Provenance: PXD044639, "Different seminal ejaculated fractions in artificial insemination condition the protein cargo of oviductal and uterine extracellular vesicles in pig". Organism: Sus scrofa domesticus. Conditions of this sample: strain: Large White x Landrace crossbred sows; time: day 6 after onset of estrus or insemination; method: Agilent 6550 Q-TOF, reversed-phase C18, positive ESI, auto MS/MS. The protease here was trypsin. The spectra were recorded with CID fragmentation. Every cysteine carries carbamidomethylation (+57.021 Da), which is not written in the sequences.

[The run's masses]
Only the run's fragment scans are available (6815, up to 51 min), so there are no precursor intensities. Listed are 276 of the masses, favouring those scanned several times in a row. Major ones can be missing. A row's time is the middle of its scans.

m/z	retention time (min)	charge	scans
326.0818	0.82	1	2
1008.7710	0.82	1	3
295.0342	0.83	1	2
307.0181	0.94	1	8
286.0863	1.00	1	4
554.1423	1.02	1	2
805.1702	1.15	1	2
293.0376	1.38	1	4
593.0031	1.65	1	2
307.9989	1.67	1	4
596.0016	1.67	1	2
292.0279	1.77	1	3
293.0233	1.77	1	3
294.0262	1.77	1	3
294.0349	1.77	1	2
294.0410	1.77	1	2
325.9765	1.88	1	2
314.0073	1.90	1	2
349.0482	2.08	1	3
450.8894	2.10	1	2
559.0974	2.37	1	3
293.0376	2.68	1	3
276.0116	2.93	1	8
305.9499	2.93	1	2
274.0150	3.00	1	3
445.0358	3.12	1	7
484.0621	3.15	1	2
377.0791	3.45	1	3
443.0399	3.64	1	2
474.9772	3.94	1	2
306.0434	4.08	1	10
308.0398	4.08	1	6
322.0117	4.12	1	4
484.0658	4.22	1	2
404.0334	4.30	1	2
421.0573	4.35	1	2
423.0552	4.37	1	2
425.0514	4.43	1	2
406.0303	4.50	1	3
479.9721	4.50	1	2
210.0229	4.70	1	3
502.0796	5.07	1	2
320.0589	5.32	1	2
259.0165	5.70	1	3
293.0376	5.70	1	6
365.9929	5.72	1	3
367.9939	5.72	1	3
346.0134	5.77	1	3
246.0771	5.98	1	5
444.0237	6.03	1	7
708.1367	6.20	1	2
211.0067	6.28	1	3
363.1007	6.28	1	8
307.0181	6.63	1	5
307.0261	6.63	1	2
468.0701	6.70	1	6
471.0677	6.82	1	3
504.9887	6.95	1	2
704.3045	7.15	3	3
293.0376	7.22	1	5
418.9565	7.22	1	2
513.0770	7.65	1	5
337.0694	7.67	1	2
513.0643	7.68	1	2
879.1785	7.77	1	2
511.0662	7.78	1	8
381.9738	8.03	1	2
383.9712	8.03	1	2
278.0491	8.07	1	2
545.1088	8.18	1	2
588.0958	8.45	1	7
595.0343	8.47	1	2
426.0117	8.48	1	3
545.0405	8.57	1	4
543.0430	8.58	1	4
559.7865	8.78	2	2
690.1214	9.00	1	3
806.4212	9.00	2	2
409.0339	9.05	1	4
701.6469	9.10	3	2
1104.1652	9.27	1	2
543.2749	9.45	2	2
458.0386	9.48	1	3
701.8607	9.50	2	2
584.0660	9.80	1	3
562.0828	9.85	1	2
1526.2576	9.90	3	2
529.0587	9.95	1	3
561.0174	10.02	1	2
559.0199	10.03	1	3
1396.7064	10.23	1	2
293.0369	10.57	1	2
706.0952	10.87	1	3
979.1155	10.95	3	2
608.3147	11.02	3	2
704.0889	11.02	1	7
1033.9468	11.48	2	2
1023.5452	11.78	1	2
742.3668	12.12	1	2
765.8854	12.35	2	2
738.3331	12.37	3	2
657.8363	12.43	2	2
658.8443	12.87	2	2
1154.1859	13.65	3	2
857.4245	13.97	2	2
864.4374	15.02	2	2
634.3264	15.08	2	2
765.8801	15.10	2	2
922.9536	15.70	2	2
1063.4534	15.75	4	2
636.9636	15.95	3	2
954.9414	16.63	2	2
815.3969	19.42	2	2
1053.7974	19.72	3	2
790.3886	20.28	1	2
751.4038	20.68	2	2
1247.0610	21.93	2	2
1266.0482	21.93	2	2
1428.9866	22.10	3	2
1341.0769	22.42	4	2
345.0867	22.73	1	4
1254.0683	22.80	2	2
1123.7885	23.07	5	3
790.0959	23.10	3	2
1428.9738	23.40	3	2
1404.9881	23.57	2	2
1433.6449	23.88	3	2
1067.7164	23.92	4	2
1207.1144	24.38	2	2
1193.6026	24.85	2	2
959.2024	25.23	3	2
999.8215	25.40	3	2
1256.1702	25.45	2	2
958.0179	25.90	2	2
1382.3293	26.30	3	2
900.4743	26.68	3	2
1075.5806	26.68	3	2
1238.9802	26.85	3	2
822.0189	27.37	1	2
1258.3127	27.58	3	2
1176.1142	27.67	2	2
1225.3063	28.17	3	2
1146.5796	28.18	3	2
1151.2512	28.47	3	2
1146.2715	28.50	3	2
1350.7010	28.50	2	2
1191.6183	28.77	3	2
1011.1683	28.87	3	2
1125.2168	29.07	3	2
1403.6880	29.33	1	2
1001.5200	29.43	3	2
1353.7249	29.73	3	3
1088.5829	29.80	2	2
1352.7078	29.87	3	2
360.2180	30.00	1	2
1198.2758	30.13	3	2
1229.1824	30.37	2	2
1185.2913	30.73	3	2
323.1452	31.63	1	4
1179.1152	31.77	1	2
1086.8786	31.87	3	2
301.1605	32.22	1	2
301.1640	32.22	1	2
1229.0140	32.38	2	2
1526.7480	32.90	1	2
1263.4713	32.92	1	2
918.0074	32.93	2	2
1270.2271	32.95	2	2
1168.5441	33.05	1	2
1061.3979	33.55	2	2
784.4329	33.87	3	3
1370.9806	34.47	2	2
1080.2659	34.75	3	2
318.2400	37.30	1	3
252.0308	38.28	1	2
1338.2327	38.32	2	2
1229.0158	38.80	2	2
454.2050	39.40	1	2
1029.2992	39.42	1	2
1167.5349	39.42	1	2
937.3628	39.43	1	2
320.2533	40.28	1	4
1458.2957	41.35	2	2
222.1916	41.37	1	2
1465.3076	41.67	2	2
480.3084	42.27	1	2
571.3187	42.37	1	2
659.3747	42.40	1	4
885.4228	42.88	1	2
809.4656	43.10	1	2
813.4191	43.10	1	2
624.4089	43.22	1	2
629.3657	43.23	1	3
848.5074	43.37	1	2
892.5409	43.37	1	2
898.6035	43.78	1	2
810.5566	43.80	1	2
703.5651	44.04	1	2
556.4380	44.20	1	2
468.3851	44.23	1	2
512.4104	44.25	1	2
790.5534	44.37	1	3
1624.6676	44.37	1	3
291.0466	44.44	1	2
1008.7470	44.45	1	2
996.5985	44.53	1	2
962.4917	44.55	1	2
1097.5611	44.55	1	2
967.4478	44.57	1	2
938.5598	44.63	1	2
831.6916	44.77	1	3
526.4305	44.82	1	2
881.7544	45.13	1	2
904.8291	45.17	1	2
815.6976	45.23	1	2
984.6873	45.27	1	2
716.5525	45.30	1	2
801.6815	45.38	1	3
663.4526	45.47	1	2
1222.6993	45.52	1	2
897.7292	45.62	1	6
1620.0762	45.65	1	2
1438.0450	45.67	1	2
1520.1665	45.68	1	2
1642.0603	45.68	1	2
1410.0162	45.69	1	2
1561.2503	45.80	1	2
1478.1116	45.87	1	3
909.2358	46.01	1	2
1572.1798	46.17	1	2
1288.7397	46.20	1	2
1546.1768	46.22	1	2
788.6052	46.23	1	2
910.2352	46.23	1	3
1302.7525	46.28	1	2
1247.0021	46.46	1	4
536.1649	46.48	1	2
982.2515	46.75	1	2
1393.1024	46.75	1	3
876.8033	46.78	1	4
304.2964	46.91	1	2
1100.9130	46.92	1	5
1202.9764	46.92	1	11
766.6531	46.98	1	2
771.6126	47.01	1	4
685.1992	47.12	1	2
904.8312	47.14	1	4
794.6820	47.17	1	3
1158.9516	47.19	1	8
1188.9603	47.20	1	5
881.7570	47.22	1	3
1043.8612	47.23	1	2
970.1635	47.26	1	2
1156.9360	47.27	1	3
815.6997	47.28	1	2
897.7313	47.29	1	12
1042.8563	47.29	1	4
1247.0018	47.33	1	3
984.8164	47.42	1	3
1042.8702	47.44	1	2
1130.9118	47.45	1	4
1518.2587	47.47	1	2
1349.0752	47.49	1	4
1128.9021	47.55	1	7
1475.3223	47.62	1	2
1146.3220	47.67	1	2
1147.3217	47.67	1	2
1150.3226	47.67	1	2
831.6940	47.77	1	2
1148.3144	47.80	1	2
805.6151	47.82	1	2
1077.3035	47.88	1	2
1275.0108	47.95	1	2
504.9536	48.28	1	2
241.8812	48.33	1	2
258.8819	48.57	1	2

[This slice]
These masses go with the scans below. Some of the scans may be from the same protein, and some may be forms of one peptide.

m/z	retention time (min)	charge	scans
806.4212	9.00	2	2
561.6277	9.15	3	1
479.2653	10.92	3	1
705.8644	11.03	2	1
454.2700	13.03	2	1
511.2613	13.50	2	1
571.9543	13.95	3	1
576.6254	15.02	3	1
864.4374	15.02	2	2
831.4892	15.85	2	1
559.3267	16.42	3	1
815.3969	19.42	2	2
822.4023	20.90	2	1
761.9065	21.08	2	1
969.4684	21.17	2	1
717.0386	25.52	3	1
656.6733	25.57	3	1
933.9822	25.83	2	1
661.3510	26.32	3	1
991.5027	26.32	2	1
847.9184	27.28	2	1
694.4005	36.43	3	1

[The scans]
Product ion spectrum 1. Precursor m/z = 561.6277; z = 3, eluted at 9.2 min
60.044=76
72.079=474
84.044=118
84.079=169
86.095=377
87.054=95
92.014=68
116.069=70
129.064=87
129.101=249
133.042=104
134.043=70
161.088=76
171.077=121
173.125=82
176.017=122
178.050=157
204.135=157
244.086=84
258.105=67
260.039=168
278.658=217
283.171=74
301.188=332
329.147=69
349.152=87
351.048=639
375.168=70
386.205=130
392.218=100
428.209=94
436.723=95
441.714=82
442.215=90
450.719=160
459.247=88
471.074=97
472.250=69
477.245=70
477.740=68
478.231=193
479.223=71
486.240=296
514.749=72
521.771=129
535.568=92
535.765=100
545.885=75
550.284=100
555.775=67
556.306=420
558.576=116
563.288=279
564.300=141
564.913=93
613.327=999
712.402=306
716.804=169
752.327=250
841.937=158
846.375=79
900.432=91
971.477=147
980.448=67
What each peak is:
| m/z | ion |
|---|---|
| 613.327 | y7 |
| 72.079 | imm(V) |
| 556.306 | y6 |
| 86.095 | imm(L/I) |
| 301.188 | y3 |
| 712.402 | y8 |
| 486.240 | b10++ |
| 129.101 | y1-H2O |
| 278.658 | y6++ |
| 84.079 | imm(K-NH3) |
| 450.719 | b9++ |
| 841.937 | prec++ |
| 204.135 | y2 |
| 971.477 | b10 |
| 386.205 | b8++ |
| 84.044 | imm(E-H2O) |
| 392.218 | y9++ |
| 87.054 | imm(N) |
| 900.432 | b9 |
| 442.215 | b9-NH3++ |
| 129.064 | internal GA |
| 441.714 | b9-H2O++ |
| 60.044 | imm(S) |
| 477.245 | b10-H2O++ |
| 329.147 | internal GAEA |
| 555.775 | b12-NH3++ |
| 258.105 | internal GAE |
Plausible peptides:
* ASKNELGAEAVGPASPGK | 0.90
Source protein: Oviduct-specific glycoprotein (OVGP1, Q28990)

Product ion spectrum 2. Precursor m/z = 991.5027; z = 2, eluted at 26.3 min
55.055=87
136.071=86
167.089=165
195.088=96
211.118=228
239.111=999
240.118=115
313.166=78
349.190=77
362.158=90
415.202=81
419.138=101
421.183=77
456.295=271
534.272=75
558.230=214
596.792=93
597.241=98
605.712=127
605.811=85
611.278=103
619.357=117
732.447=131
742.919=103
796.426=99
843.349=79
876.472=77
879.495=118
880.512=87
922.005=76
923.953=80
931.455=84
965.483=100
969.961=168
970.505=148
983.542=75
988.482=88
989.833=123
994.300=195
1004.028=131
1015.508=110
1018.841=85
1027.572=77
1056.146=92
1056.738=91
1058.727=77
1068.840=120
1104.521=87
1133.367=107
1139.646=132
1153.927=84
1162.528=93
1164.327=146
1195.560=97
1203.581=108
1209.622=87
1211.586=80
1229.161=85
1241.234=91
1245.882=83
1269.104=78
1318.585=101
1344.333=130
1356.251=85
What each peak is:
| m/z | ion |
|---|---|
| 239.111 | b2 |
| 456.295 | y4 |
| 211.118 | a2 |
| 558.230 | b5 |
| 1139.646 | y9 |
| 732.447 | y6 |
| 879.495 | y7 |
| 619.357 | y5 |
| 597.241 | b6-H2O |
| 843.349 | b8 |
Plausible peptides:
* THGFDGLDLFFLYPGLR(me) | 0.35
Source protein: Oviduct-specific glycoprotein (OVGP1, Q28990), if the peptide is right

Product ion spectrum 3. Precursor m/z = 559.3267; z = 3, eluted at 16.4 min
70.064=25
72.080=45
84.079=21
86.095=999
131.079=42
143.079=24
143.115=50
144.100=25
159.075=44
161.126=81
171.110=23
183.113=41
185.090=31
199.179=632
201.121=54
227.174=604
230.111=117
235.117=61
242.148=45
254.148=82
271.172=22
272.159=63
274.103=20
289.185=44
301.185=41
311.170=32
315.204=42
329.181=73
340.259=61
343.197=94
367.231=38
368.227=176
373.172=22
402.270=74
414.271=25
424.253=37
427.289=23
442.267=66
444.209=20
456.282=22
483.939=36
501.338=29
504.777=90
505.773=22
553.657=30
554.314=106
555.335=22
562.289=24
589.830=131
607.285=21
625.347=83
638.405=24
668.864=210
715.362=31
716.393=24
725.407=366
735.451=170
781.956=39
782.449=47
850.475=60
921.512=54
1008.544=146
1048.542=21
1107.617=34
What each peak is: none made
Plausible peptides: none found

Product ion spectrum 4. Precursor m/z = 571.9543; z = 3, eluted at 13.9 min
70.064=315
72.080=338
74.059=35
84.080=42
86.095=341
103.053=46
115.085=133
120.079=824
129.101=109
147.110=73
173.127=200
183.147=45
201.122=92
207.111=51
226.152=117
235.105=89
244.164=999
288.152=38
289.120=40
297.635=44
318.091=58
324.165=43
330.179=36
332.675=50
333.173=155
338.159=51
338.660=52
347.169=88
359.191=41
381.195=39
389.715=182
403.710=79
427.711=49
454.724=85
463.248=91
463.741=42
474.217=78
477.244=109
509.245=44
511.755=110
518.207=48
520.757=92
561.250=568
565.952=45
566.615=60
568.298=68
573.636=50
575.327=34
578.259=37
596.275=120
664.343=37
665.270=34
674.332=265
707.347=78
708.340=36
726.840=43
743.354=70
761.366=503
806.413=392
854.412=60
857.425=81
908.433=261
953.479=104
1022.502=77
What each peak is:
| m/z | ion |
|---|---|
| 244.164 | y2 |
| 120.079 | imm(F) |
| 561.250 | y5 |
| 761.366 | y7 |
| 806.413 | b8 |
| 86.095 | imm(L/I) |
| 72.080 | imm(V) |
| 70.064 | imm(P) |
| 674.332 | y6 |
| 908.433 | y8 |
| 173.127 | a2 |
| 596.275 | b6 |
| 226.152 | y2-H2O |
| 511.755 | b10-H2O++ |
| 129.101 | y1-H2O |
| 477.244 | b9++ |
| 953.479 | b9 |
| 520.757 | b10++ |
| 201.122 | b2 |
| 235.105 | internal FS |
| 347.169 | b7++ |
| 454.724 | y8++ |
| 857.425 | prec++ |
| 403.710 | b8++ |
| 474.217 | y4 |
| 1022.502 | b10-H2O |
| 743.354 | y7-H2O |
| 568.298 | b11-H2O++ |
| 318.091 | internal SDD |
| 338.159 | b7-H2O++ |
| 207.111 | internal FS-CO |
| 565.952 | prec-H2O+++ |
| 509.245 | b5 |
| 726.840 | b14-H2O++ |
| 84.080 | imm(K-NH3) |
| 359.191 | y3 |
| 288.152 | internal SLS |
| 74.059 | y1++ |
Plausible peptides:
* VTGHNSPLFSLSDDPK | 0.99
Source protein: Oviduct-specific glycoprotein (OVGP1, Q28990)

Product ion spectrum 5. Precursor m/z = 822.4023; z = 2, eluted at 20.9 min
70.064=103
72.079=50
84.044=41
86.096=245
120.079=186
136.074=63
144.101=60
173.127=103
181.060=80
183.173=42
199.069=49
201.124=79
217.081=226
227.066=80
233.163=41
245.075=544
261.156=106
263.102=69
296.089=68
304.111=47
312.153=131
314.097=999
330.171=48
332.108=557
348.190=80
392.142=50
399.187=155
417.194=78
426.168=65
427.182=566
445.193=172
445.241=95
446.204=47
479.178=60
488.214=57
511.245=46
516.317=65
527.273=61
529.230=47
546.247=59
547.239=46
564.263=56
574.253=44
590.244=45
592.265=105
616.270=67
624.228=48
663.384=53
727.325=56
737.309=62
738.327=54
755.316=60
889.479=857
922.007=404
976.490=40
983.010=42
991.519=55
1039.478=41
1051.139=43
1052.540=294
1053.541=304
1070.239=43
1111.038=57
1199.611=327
What each peak is: none made
Plausible peptides: none found

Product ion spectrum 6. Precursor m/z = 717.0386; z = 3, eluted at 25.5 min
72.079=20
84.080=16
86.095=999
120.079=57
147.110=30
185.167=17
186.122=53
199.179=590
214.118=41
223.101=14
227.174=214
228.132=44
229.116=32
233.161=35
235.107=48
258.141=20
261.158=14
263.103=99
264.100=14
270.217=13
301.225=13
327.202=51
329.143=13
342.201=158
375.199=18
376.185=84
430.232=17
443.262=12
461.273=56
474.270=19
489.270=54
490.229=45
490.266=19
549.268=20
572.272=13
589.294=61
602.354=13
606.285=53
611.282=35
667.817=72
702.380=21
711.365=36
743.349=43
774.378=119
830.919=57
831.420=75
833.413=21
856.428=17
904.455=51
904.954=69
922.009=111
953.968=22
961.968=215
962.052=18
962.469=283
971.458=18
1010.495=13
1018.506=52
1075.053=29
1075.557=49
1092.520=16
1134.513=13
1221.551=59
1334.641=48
What each peak is:
| m/z | ion |
|---|---|
| 86.095 | imm(L/I) |
| 199.179 | a2 |
| 962.469 | y16++ 13C |
| 961.968 | y16++ |
| 227.174 | b2 |
| 342.201 | b3 |
| 774.378 | y13++ |
| 263.103 | internal DF |
| 376.185 | internal LDF |
| 831.420 | y14++ 13C |
| 667.817 | y11++ |
| 904.954 | y15++ 13C |
| 1221.551 | y10 |
| 120.079 | imm(F) |
| 830.919 | y14++ |
| 461.273 | a4 |
| 489.270 | b4 |
| 606.285 | y5 |
| 186.122 | internal NV-CO |
| 1018.506 | y17++ |
| 904.455 | y15++ |
| 327.202 | internal INV |
| 1075.557 | prec++ 13C |
| 235.107 | internal DF-CO |
| 1334.641 | y11 |
| 490.229 | internal DFIN |
| 228.132 | internal IN |
| 743.349 | y6 |
| 214.118 | internal NV |
| 711.365 | prec-NH3+++ |
| 611.282 | y10++ |
| 229.116 | internal LD |
| 147.110 | y1 |
| 1075.053 | prec++ |
| 549.268 | y4 |
| 72.079 | imm(V) |
| 258.141 | y2-H2O |
| 474.270 | internal FINV |
| 375.199 | internal FIN |
| 971.458 | y8 |
| 856.428 | y7 |
| 84.080 | imm(K-NH3) |
| 261.158 | internal FI |
| 602.354 | b5 |
| 1134.513 | y9 |
Plausible peptides:
* LLDFINVLSYDLHGSWEK | 0.99
Source protein: Oviduct-specific glycoprotein (OVGP1, Q28990)

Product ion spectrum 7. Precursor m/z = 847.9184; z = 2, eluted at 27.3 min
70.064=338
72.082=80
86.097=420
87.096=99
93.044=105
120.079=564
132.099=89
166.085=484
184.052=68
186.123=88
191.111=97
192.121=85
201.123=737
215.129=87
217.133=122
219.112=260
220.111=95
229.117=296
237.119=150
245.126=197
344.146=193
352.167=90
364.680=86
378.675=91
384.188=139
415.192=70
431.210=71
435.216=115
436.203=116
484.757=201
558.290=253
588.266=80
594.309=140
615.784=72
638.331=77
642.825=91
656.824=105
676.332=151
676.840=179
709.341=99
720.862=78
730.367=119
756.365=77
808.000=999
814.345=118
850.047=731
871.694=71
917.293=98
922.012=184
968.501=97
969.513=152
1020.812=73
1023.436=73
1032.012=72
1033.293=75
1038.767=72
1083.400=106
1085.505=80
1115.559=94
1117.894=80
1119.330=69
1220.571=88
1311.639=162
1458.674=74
What each peak is:
| m/z | ion |
|---|---|
| 201.123 | a2 |
| 120.079 | imm(F) |
| 166.085 | y1 |
| 86.097 | imm(L/I) |
| 70.064 | imm(P) |
| 229.117 | b2 |
| 219.112 | y2-H2O |
| 344.146 | b3 |
| 1311.639 | b11 |
| 237.119 | y2 |
| 384.188 | y3 |
| 72.082 | imm(V) |
| 588.266 | b5 |
| 720.862 | b12-H2O++ |
| 756.365 | b13-H2O++ |
Plausible peptides:
* DLDPFLCTHLVFAF | 0.80
Source protein: Oviduct-specific glycoprotein (OVGP1, Q28990), if the peptide is right

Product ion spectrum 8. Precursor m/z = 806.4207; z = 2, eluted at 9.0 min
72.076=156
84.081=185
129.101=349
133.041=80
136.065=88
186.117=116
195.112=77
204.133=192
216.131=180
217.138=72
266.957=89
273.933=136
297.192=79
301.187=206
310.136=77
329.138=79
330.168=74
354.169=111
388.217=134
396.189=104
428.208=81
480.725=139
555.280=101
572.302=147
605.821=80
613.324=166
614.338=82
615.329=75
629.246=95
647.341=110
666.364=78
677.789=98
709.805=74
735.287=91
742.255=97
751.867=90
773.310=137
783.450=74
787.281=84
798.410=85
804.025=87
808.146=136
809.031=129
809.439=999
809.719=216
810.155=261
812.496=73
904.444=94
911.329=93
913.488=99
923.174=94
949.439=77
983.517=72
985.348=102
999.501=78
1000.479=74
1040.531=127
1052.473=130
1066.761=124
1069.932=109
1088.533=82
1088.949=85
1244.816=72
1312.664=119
Against scan 1, the neutral mass is about 71.03 Da lighter. Recurring here: that scan's y2, y3 and y7.
What each peak is:
| m/z | ion |
|---|---|
| 129.101 | y1-H2O |
| 301.187 | y3 |
| 204.133 | y2 |
| 84.081 | imm(K-NH3) |
| 216.131 | b2 |
| 613.324 | y7 |
| 572.302 | b5 |
| 388.217 | y4 |
| 1040.531 | y12 |
| 555.280 | b5-NH3 |
| 999.501 | b10 |
| 783.450 | y9 |
| 983.517 | y11 |
Plausible peptides:
* SKNELGAEAVGPASPGK | 0.99
Source protein: Oviduct-specific glycoprotein (OVGP1, Q28990)

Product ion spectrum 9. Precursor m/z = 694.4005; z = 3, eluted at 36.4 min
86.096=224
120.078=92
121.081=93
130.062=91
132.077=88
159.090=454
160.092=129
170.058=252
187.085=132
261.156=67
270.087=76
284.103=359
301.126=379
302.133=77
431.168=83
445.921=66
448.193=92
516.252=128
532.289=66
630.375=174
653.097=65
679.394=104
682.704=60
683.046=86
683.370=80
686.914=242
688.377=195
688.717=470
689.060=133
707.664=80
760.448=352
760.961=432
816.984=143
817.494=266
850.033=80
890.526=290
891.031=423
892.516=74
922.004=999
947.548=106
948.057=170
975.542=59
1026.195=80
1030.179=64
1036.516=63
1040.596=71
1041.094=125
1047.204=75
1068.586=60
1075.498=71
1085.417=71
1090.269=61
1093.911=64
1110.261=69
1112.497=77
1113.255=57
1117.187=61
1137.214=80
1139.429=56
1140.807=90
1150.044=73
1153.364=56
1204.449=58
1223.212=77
What each peak is:
| m/z | ion |
|---|---|
| 688.717 | prec-NH3+++ 13C |
| 159.090 | imm(W) |
| 891.031 | y14++ 13C |
| 301.126 | b2 |
| 284.103 | b2-NH3 |
| 760.448 | y12++ |
| 890.526 | y14++ |
| 686.914 | y11++ |
| 86.096 | imm(L/I) |
| 688.377 | prec-NH3+++ |
| 630.375 | y10++ |
| 948.057 | y15++ 13C |
| 816.984 | y13++ |
| 160.092 | imm(W) 13C |
| 947.548 | y15++ |
| 120.078 | imm(F) |
| 448.193 | b3 |
| 431.168 | b3-NH3 |
| 532.289 | y4-NH3 |
Plausible peptides:
* WNFLFLLEELLLAFRR with an M+1 precursor | 0.90
Source protein: Oviduct-specific glycoprotein (OVGP1, Q28990)

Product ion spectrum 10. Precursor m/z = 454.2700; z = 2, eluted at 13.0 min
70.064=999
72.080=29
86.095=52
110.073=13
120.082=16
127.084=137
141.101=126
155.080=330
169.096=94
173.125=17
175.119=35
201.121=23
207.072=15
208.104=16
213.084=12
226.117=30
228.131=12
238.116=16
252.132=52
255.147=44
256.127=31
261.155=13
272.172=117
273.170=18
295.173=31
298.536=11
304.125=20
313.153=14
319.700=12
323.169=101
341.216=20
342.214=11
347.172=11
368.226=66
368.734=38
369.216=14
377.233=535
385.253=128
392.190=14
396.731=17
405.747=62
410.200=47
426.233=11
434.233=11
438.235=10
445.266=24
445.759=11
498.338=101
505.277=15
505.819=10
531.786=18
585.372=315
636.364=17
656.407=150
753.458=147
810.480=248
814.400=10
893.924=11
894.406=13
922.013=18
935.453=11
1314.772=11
What each peak is:
| m/z | ion |
|---|---|
| 70.064 | imm(P) |
| 377.233 | y7++ |
| 155.080 | b2 |
| 585.372 | y5 |
| 810.480 | y8 |
| 656.407 | y6 |
| 753.458 | y7 |
| 127.084 | a2 |
| 385.253 | y3 |
| 141.101 | internal PA-CO |
| 272.172 | y2 |
| 323.169 | b4 |
| 498.338 | y4 |
| 169.096 | internal PA |
| 368.226 | y3-NH3 |
| 405.747 | y8++ |
| 252.132 | b3 |
| 86.095 | imm(L/I) |
| 410.200 | b5 |
| 255.147 | y2-NH3 |
| 175.119 | y1 |
| 295.173 | a4 |
| 256.127 | internal PAS |
| 226.117 | internal GPA |
| 445.266 | prec-H2O++ |
| 201.121 | internal SI |
| 636.364 | b7 |
| 238.116 | internal PAS-H2O |
| 505.277 | b6-H2O |
| 392.190 | b5-H2O |
| 319.700 | y6-H2O++ |
| 445.759 | prec-NH3++ |
Plausible peptides:
* PGPASILPR | 0.99
Source protein: Oviduct-specific glycoprotein (OVGP1, Q28990)

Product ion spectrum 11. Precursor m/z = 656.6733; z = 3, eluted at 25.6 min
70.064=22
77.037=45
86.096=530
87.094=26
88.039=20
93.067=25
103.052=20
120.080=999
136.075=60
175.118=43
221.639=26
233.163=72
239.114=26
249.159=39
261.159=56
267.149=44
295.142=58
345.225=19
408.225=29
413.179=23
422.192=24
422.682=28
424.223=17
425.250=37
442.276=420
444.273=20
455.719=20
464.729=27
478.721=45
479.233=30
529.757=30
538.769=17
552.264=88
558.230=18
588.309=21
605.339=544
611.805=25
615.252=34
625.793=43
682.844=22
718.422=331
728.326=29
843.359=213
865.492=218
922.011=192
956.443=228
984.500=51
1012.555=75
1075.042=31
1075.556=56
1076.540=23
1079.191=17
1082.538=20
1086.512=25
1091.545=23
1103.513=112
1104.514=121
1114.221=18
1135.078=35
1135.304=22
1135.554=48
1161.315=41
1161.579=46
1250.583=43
What each peak is:
| m/z | ion |
|---|---|
| 120.080 | imm(F) |
| 605.339 | y5 |
| 86.096 | imm(L/I) |
| 442.276 | y4 |
| 718.422 | y6 |
| 956.443 | b9 |
| 865.492 | y7 |
| 843.359 | b8 |
| 1104.514 | b10 13C |
| 1103.513 | b10 |
| 552.264 | b10++ |
| 1012.555 | y8 |
| 233.163 | internal LF-CO |
| 136.075 | imm(Y) |
| 295.142 | internal FF |
| 261.159 | internal LF |
| 984.500 | prec++ |
| 478.721 | b9++ |
| 267.149 | internal FF-CO |
| 625.793 | b11++ |
| 175.118 | y1 |
| 1250.583 | b11 |
| 425.250 | y4-NH3 |
| 615.252 | b6 |
| 728.326 | b7 |
| 408.225 | internal LFF |
| 221.639 | y4++ |
| 239.114 | b2 |
| 413.179 | b8-H2O++ |
| 70.064 | imm(P) |
| 588.309 | y5-NH3 |
| 88.039 | imm(D) |
| 345.225 | y3 |
| 558.230 | b5 |
| 424.223 | internal FLY |
Plausible peptides:
* THGFDGLDLFFLYPGLR | 0.99
Source protein: Oviduct-specific glycoprotein (OVGP1, Q28990)

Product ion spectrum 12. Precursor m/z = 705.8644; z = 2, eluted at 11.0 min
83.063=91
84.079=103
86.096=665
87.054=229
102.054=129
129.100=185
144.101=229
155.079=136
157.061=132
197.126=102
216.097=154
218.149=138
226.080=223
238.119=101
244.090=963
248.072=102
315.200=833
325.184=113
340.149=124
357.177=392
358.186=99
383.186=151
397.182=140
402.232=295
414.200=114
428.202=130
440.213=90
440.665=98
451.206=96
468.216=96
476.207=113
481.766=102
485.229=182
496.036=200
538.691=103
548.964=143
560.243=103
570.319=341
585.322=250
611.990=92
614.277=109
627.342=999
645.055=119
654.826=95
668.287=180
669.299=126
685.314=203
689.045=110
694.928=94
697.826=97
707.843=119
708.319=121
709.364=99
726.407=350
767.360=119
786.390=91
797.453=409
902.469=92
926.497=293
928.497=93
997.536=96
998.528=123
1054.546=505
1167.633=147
What each peak is: none made
Plausible peptides: not identified

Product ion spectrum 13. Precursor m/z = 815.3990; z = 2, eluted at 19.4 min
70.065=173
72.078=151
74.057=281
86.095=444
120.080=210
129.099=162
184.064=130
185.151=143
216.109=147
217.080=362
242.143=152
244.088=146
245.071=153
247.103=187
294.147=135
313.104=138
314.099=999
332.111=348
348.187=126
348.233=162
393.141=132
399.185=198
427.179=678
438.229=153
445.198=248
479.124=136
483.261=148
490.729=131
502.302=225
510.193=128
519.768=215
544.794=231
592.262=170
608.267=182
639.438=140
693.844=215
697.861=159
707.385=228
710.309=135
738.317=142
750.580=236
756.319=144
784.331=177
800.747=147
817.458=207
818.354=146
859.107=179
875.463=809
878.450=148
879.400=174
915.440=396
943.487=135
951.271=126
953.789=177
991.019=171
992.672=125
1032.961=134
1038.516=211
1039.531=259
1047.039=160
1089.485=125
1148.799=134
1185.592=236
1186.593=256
What each peak is:
| m/z | ion |
|---|---|
| 314.099 | b3-H2O |
| 875.463 | y7 |
| 427.179 | b4-H2O |
| 86.095 | imm(L/I) |
| 217.080 | a2 |
| 332.111 | b3 |
| 1186.593 | y9 13C |
| 445.198 | b4 |
| 1185.592 | y9 |
| 502.302 | y4 |
| 519.768 | y8++ |
| 1038.516 | y8 |
| 120.080 | imm(F) |
| 70.065 | imm(P) |
| 592.262 | b5 |
| 438.229 | y7++ |
Plausible peptides:
* DESIFYPEFNQLK | 0.90
Source protein: Oviduct-specific glycoprotein (OVGP1, Q28990)

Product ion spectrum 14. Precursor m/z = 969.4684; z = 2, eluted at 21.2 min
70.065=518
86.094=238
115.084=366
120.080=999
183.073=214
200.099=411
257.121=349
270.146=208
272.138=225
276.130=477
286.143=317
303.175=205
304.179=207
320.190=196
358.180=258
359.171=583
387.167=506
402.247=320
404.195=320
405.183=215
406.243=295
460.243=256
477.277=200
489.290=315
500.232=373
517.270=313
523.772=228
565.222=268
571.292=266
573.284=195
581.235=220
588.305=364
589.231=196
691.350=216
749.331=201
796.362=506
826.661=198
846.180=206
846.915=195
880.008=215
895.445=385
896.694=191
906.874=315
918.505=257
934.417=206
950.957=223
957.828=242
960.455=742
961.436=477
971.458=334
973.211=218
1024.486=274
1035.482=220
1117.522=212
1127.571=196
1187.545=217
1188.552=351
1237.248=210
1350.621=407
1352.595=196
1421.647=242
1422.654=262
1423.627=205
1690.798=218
What each peak is:
| m/z | ion |
|---|---|
| 120.080 | imm(F) |
| 960.455 | prec-H2O++ |
| 796.362 | y6 |
| 387.167 | b4-NH3 |
| 1350.621 | y10 |
| 895.445 | y7 |
| 588.305 | b6 |
| 257.121 | b3 |
| 402.247 | y3 |
| 404.195 | b4 |
| 517.270 | b5 |
| 1024.486 | y8 |
| 571.292 | b6-NH3 |
| 1422.654 | y11 13C |
| 1421.647 | y11 |
| 86.094 | imm(L/I) |
| 1187.545 | y9 |
| 183.073 | b2-NH3 |
| 303.175 | y2 |
Plausible peptides:
* QAGFLAYYEVCSFVQR | 0.99
Source protein: Oviduct-specific glycoprotein (OVGP1, Q28990)

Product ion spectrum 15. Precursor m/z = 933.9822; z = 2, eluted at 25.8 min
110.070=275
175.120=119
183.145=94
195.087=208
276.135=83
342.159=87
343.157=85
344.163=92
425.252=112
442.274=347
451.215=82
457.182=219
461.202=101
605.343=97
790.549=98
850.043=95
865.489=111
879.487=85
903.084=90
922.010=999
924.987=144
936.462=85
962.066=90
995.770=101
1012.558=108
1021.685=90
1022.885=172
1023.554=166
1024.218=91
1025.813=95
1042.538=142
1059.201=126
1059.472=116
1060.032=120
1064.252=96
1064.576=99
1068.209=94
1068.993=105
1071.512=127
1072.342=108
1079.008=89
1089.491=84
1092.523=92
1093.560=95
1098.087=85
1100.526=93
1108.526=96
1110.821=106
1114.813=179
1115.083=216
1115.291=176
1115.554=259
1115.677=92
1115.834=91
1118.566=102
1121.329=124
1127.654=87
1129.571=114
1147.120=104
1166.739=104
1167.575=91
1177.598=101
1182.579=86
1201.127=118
Against scan 11, this peptide measures about 101.05 Da lighter. Recurring here: scan 11's y1, y4, y5, y7 and y8. Shifted by that mass: scan 11's b5 to 457.182 (b4 here).
What each peak is:
| m/z | ion |
|---|---|
| 442.274 | y4 |
| 110.070 | imm(H) |
| 457.182 | b4 |
| 195.087 | b2 |
| 924.987 | prec-H2O++ |
| 175.120 | y1 |
| 425.252 | y4-NH3 |
| 865.489 | y7 |
| 1012.558 | y8 |
| 605.343 | y5 |
| 342.159 | b3 |
Plausible peptides:
* HGFDGLDLFFLYPGLR | 0.99
Source protein: Oviduct-specific glycoprotein (OVGP1, Q28990)

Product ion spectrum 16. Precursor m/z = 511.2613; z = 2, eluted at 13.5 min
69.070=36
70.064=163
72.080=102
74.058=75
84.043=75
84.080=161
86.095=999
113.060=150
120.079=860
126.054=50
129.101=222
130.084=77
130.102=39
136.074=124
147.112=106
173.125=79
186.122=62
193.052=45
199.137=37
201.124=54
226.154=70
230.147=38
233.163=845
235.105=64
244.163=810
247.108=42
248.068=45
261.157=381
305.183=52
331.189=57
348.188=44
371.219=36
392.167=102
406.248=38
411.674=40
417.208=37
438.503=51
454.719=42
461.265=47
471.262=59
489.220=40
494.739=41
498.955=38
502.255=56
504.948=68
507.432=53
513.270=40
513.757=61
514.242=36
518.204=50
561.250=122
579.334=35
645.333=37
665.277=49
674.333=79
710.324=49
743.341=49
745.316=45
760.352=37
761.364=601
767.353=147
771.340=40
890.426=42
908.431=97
Relative to scan 4, this peptide measures about 692.33 Da lighter. Recurring here: that scan's y2, y5, y6, y7, y8 and y8++.
What each peak is:
| m/z | ion |
|---|---|
| 86.095 | imm(L/I) |
| 120.079 | imm(F) |
| 233.163 | a2 |
| 244.163 | y2 |
| 761.364 | y7 |
| 261.157 | b2 |
| 129.101 | y1-H2O |
| 70.064 | imm(P) |
| 84.080 | imm(K-NH3) |
| 561.250 | y5 |
| 147.112 | y1 |
| 908.431 | y8 |
| 674.333 | y6 |
| 130.084 | y1-NH3 |
| 226.154 | y2-H2O |
| 235.105 | internal FS |
| 502.255 | prec-H2O++ |
| 201.124 | internal SL |
| 348.188 | b3 |
| 454.719 | y8++ |
| 890.426 | y8-H2O |
| 130.102 | y1-H2O 13C |
| 760.352 | b7-H2O |
Plausible peptides:
* LFSLSDDPK | 0.99
Source protein: Oviduct-specific glycoprotein (OVGP1, Q28990)

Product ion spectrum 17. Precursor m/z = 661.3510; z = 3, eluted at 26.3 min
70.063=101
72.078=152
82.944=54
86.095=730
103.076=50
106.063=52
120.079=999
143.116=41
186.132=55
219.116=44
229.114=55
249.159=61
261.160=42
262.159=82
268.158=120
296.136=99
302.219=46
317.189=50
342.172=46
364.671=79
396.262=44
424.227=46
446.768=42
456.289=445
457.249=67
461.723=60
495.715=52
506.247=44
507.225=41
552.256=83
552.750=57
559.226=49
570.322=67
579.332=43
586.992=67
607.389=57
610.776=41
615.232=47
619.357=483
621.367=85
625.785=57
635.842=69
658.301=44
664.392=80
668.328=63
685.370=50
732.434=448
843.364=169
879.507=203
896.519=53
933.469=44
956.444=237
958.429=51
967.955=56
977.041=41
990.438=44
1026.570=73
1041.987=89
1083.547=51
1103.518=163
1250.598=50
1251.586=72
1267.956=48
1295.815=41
Relative to scan 11, the neutral mass is about 14.03 Da heavier. The peaks in common include that scan's b8, b9, b10, b10++, b11 and b11++. Moved by the same mass: scan 11's y7 to 879.507, y8 to 1026.570.
What each peak is:
| m/z | ion |
|---|---|
| 120.079 | imm(F) |
| 86.095 | imm(L/I) |
| 619.357 | y5 |
| 732.434 | y6 |
| 456.289 | y4 |
| 956.444 | b9 |
| 879.507 | y7 |
| 843.364 | b8 |
| 1103.518 | b10 |
| 70.063 | imm(P) |
| 296.136 | b3 |
| 552.256 | b10++ |
| 364.671 | b7++ |
| 1026.570 | y8 |
| 625.785 | b11++ |
| 1250.598 | b11 |
| 302.219 | y2 |
| 261.160 | internal LF |
Plausible peptides:
* THGFDGLDLFFLYPGLR(me) | 0.85
Source protein: Oviduct-specific glycoprotein (OVGP1, Q28990)

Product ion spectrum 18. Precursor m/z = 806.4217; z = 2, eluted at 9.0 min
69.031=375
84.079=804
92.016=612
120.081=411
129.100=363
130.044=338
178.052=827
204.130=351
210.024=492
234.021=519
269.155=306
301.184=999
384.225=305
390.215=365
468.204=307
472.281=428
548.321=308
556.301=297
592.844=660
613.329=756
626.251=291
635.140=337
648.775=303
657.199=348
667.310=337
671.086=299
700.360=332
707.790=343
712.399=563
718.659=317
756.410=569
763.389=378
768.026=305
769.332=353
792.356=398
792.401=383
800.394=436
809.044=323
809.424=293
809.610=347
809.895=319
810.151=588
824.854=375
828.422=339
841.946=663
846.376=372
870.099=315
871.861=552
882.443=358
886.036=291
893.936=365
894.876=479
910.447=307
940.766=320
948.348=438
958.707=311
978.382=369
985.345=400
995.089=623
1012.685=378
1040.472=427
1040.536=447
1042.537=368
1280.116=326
The same precursor as scan 8 and at about the same time. Shared peaks include scan 8's y2, y3, y7 and y12.
What each peak is:
| m/z | ion |
|---|---|
| 301.184 | y3 |
| 84.079 | imm(K-NH3) |
| 613.329 | y7 |
| 712.399 | y8 |
| 1040.536 | y12 |
| 129.100 | y1-H2O |
| 882.443 | b9-H2O |
| 204.130 | y2 |
| 700.360 | b7 |
| 556.301 | y6 |
Plausible peptides:
* SKNELGAEAVGPASPGK | 0.80
Source protein: Oviduct-specific glycoprotein (OVGP1, Q28990), if the peptide is right

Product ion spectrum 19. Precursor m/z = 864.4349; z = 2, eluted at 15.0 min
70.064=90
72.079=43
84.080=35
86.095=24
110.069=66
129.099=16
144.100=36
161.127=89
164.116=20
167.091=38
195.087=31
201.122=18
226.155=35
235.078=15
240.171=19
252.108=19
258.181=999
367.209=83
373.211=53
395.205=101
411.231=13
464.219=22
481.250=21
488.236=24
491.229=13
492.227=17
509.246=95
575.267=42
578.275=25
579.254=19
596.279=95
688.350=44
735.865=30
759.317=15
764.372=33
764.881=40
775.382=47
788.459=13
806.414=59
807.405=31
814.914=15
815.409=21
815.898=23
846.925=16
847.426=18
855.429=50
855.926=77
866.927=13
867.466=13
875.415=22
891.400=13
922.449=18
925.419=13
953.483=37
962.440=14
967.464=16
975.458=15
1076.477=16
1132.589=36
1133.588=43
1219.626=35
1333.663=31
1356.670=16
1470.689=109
What each peak is: none made
Plausible peptides: unknown

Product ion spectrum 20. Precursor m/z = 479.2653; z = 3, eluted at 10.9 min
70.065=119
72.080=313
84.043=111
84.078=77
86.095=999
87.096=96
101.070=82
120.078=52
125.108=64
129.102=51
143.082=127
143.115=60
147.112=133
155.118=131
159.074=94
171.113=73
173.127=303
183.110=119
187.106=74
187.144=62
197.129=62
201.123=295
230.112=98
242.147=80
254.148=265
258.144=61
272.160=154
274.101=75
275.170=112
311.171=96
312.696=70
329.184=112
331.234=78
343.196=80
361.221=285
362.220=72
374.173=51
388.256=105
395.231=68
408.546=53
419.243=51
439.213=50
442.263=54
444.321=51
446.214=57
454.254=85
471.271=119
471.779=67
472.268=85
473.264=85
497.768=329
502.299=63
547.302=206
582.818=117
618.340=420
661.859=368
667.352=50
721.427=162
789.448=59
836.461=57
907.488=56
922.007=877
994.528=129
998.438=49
What each peak is:
| m/z | ion |
|---|---|
| 86.095 | imm(L/I) |
| 618.340 | y12++ |
| 661.859 | y13++ |
| 497.768 | y9++ |
| 72.080 | imm(V) |
| 173.127 | a2 |
| 201.123 | b2 |
| 361.221 | y6++ |
| 254.148 | b3-H2O |
| 547.302 | y10++ |
| 721.427 | y6 |
| 272.160 | b3 |
| 147.112 | y1 |
| 994.528 | y9 |
| 143.082 | internal AA |
| 70.065 | imm(P) |
| 183.110 | b2-H2O |
| 582.818 | y11++ |
| 275.170 | y2 |
| 84.043 | imm(Q-NH3) |
| 388.256 | y3 |
| 230.112 | internal SAA |
| 159.074 | internal SA |
| 473.264 | prec-H2O+++ |
| 454.254 | y8++ |
| 101.070 | imm(Q) |
| 242.147 | internal IQ |
| 343.196 | b4 |
| 274.101 | internal SAD |
| 187.106 | internal VS |
| 171.113 | internal AV |
| 312.696 | y5++ |
| 258.144 | y2-NH3 |
| 836.461 | y7 |
| 907.488 | y8 |
| 442.263 | b5 |
| 129.102 | y1-H2O |
Plausible peptides:
* LSAAVSADPHVIQK | 0.99
Source protein: Oviduct-specific glycoprotein (OVGP1, Q28990)

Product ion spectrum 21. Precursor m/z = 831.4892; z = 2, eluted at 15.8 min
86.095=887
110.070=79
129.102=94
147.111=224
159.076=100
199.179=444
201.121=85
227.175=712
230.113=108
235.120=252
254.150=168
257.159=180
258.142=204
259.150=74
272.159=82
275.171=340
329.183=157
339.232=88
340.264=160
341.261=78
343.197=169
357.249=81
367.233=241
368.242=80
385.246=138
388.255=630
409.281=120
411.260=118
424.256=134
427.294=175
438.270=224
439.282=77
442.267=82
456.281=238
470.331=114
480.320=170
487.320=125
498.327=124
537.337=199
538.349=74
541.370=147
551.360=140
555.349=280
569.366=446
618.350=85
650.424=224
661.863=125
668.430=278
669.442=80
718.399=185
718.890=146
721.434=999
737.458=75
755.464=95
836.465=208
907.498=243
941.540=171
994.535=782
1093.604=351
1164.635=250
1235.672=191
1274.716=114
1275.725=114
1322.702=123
Relative to scan 20, this peptide measures about 226.19 Da heavier. Recurring here: that scan's y2, y3, y6, y7, y8, y9, y12++ and y13++.
What each peak is:
| m/z | ion |
|---|---|
| 721.434 | y6 |
| 86.095 | imm(L/I) |
| 994.535 | y9 |
| 227.175 | b2 |
| 388.255 | y3 |
| 569.366 | b6 |
| 199.179 | a2 |
| 1093.604 | y10 |
| 275.171 | y2 |
| 668.430 | b7 |
| 235.120 | internal PH |
| 1164.635 | y11 |
| 907.498 | y8 |
| 147.111 | y1 |
| 650.424 | b7-H2O |
| 836.465 | y7 |
| 258.142 | y2-NH3 |
| 1235.672 | y12 |
| 718.399 | y14++ |
| 257.159 | y2-H2O |
| 427.294 | b4 |
| 941.540 | b10 |
| 480.320 | b5-H2O |
| 343.197 | internal LSAA |
| 254.150 | internal LSA-H2O |
| 340.264 | b3 |
| 329.183 | internal SAAV |
| 541.370 | a6 |
| 551.360 | b6-H2O |
| 385.246 | internal LLSA |
| 487.320 | y4 |
| 661.863 | y13++ |
| 498.327 | b5 |
| 1322.702 | y13 |
| 409.281 | b4-H2O |
| 1275.725 | b13 13C |
| 1274.716 | b13 |
| 470.331 | a5 |
| 230.113 | internal SAA |
| 159.076 | internal SA |
| 755.464 | b8 |
| 129.102 | y1-H2O |
| 618.350 | y12++ |
| 201.121 | internal LS |
| 272.159 | internal LSA |
| 110.070 | imm(H) |
| 737.458 | b8-H2O |
Plausible peptides:
* LLLSAAVSADPHVIQK | 0.99
Source protein: Oviduct-specific glycoprotein (OVGP1, Q28990)

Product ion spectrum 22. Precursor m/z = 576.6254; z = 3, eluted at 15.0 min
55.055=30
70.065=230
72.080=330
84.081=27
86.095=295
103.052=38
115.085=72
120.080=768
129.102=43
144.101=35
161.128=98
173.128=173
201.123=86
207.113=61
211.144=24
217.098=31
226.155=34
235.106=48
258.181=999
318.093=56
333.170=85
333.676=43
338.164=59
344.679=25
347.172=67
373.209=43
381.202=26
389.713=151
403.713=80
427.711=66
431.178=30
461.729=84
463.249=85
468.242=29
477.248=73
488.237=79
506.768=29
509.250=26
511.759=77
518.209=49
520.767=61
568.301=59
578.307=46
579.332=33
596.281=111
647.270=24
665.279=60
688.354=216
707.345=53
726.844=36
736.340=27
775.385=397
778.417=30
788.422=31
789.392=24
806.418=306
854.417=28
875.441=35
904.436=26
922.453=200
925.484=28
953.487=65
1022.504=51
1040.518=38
What each peak is: none made
Plausible peptides: none found

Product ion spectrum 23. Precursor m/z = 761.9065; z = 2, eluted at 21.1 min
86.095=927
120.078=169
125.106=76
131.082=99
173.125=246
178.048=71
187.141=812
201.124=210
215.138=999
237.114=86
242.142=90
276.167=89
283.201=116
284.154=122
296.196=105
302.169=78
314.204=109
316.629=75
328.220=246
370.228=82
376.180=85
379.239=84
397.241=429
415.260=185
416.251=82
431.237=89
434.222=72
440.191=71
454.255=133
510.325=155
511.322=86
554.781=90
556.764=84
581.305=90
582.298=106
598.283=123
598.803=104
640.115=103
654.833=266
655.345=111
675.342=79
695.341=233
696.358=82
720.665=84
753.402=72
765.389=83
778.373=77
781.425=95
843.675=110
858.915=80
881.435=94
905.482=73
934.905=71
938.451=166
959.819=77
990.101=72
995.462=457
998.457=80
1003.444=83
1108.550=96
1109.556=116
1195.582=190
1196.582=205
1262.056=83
What each peak is:
| m/z | ion |
|---|---|
| 215.138 | b2 |
| 86.095 | imm(L/I) |
| 187.141 | a2 |
| 995.462 | y9 |
| 397.241 | b4-H2O |
| 654.833 | y12++ |
| 328.220 | b3 |
| 695.341 | y6 |
| 201.124 | internal LS |
| 1196.582 | y11 13C |
| 1195.582 | y11 |
| 415.260 | b4 |
| 120.078 | imm(F) |
| 938.451 | y8 |
| 510.325 | b5-H2O |
| 1109.556 | y10 13C |
| 314.204 | internal LLS |
| 296.196 | internal LLS-H2O |
| 1108.550 | y10 |
| 881.435 | y7 |
| 554.781 | y10++ |
| 581.305 | y5 |
| 276.167 | y2 |
| 753.402 | prec-NH3++ |
Plausible peptides:
* TLLSIGGWNFGTSR(me) | 0.85
Source protein: Oviduct-specific glycoprotein (OVGP1, Q28990)

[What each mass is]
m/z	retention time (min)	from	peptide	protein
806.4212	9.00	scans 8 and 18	SKNELGAEAVGPASPGK	OVGP1
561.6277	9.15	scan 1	ASKNELGAEAVGPASPGK	OVGP1
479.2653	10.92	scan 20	LSAAVSADPHVIQK	OVGP1
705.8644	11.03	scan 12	unknown	-
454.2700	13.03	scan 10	PGPASILPR	OVGP1
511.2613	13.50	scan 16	LFSLSDDPK	OVGP1
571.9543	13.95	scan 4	VTGHNSPLFSLSDDPK	OVGP1
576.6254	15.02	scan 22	unknown	-
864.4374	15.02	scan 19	unknown	-
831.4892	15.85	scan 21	LLLSAAVSADPHVIQK	OVGP1
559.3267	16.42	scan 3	unknown	-
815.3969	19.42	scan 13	DESIFYPEFNQLK	OVGP1
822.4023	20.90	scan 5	unknown	-
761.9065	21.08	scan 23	TLLSIGGWNFGTSR(me)	OVGP1
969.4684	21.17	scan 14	QAGFLAYYEVCSFVQR	OVGP1
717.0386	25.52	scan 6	LLDFINVLSYDLHGSWEK	OVGP1
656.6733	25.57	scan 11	THGFDGLDLFFLYPGLR	OVGP1
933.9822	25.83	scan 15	HGFDGLDLFFLYPGLR	OVGP1
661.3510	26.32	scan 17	THGFDGLDLFFLYPGLR(me)	OVGP1
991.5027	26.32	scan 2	THGFDGLDLFFLYPGLR(me) (only a guess)	OVGP1, if the peptide is right
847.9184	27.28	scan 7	DLDPFLCTHLVFAF (uncertain)	OVGP1, if the peptide is right
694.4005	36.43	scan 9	WNFLFLLEELLLAFRR with an M+1 precursor	OVGP1

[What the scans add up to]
- Scans 1, 4, 6, 8, 9, 10, 11, 13, 14, 15, 16, 17, 20, 21 and 23: 14 peptides of Oviduct-specific glycoprotein (OVGP1, Q28990). These scans cover residues 36-44, 73-85, 93-106, 130-146, 154-169, 179-194, 204-237, 272-289 and 293-308 of its 527 residues. Scans 2, 7 and 18 may belong here too.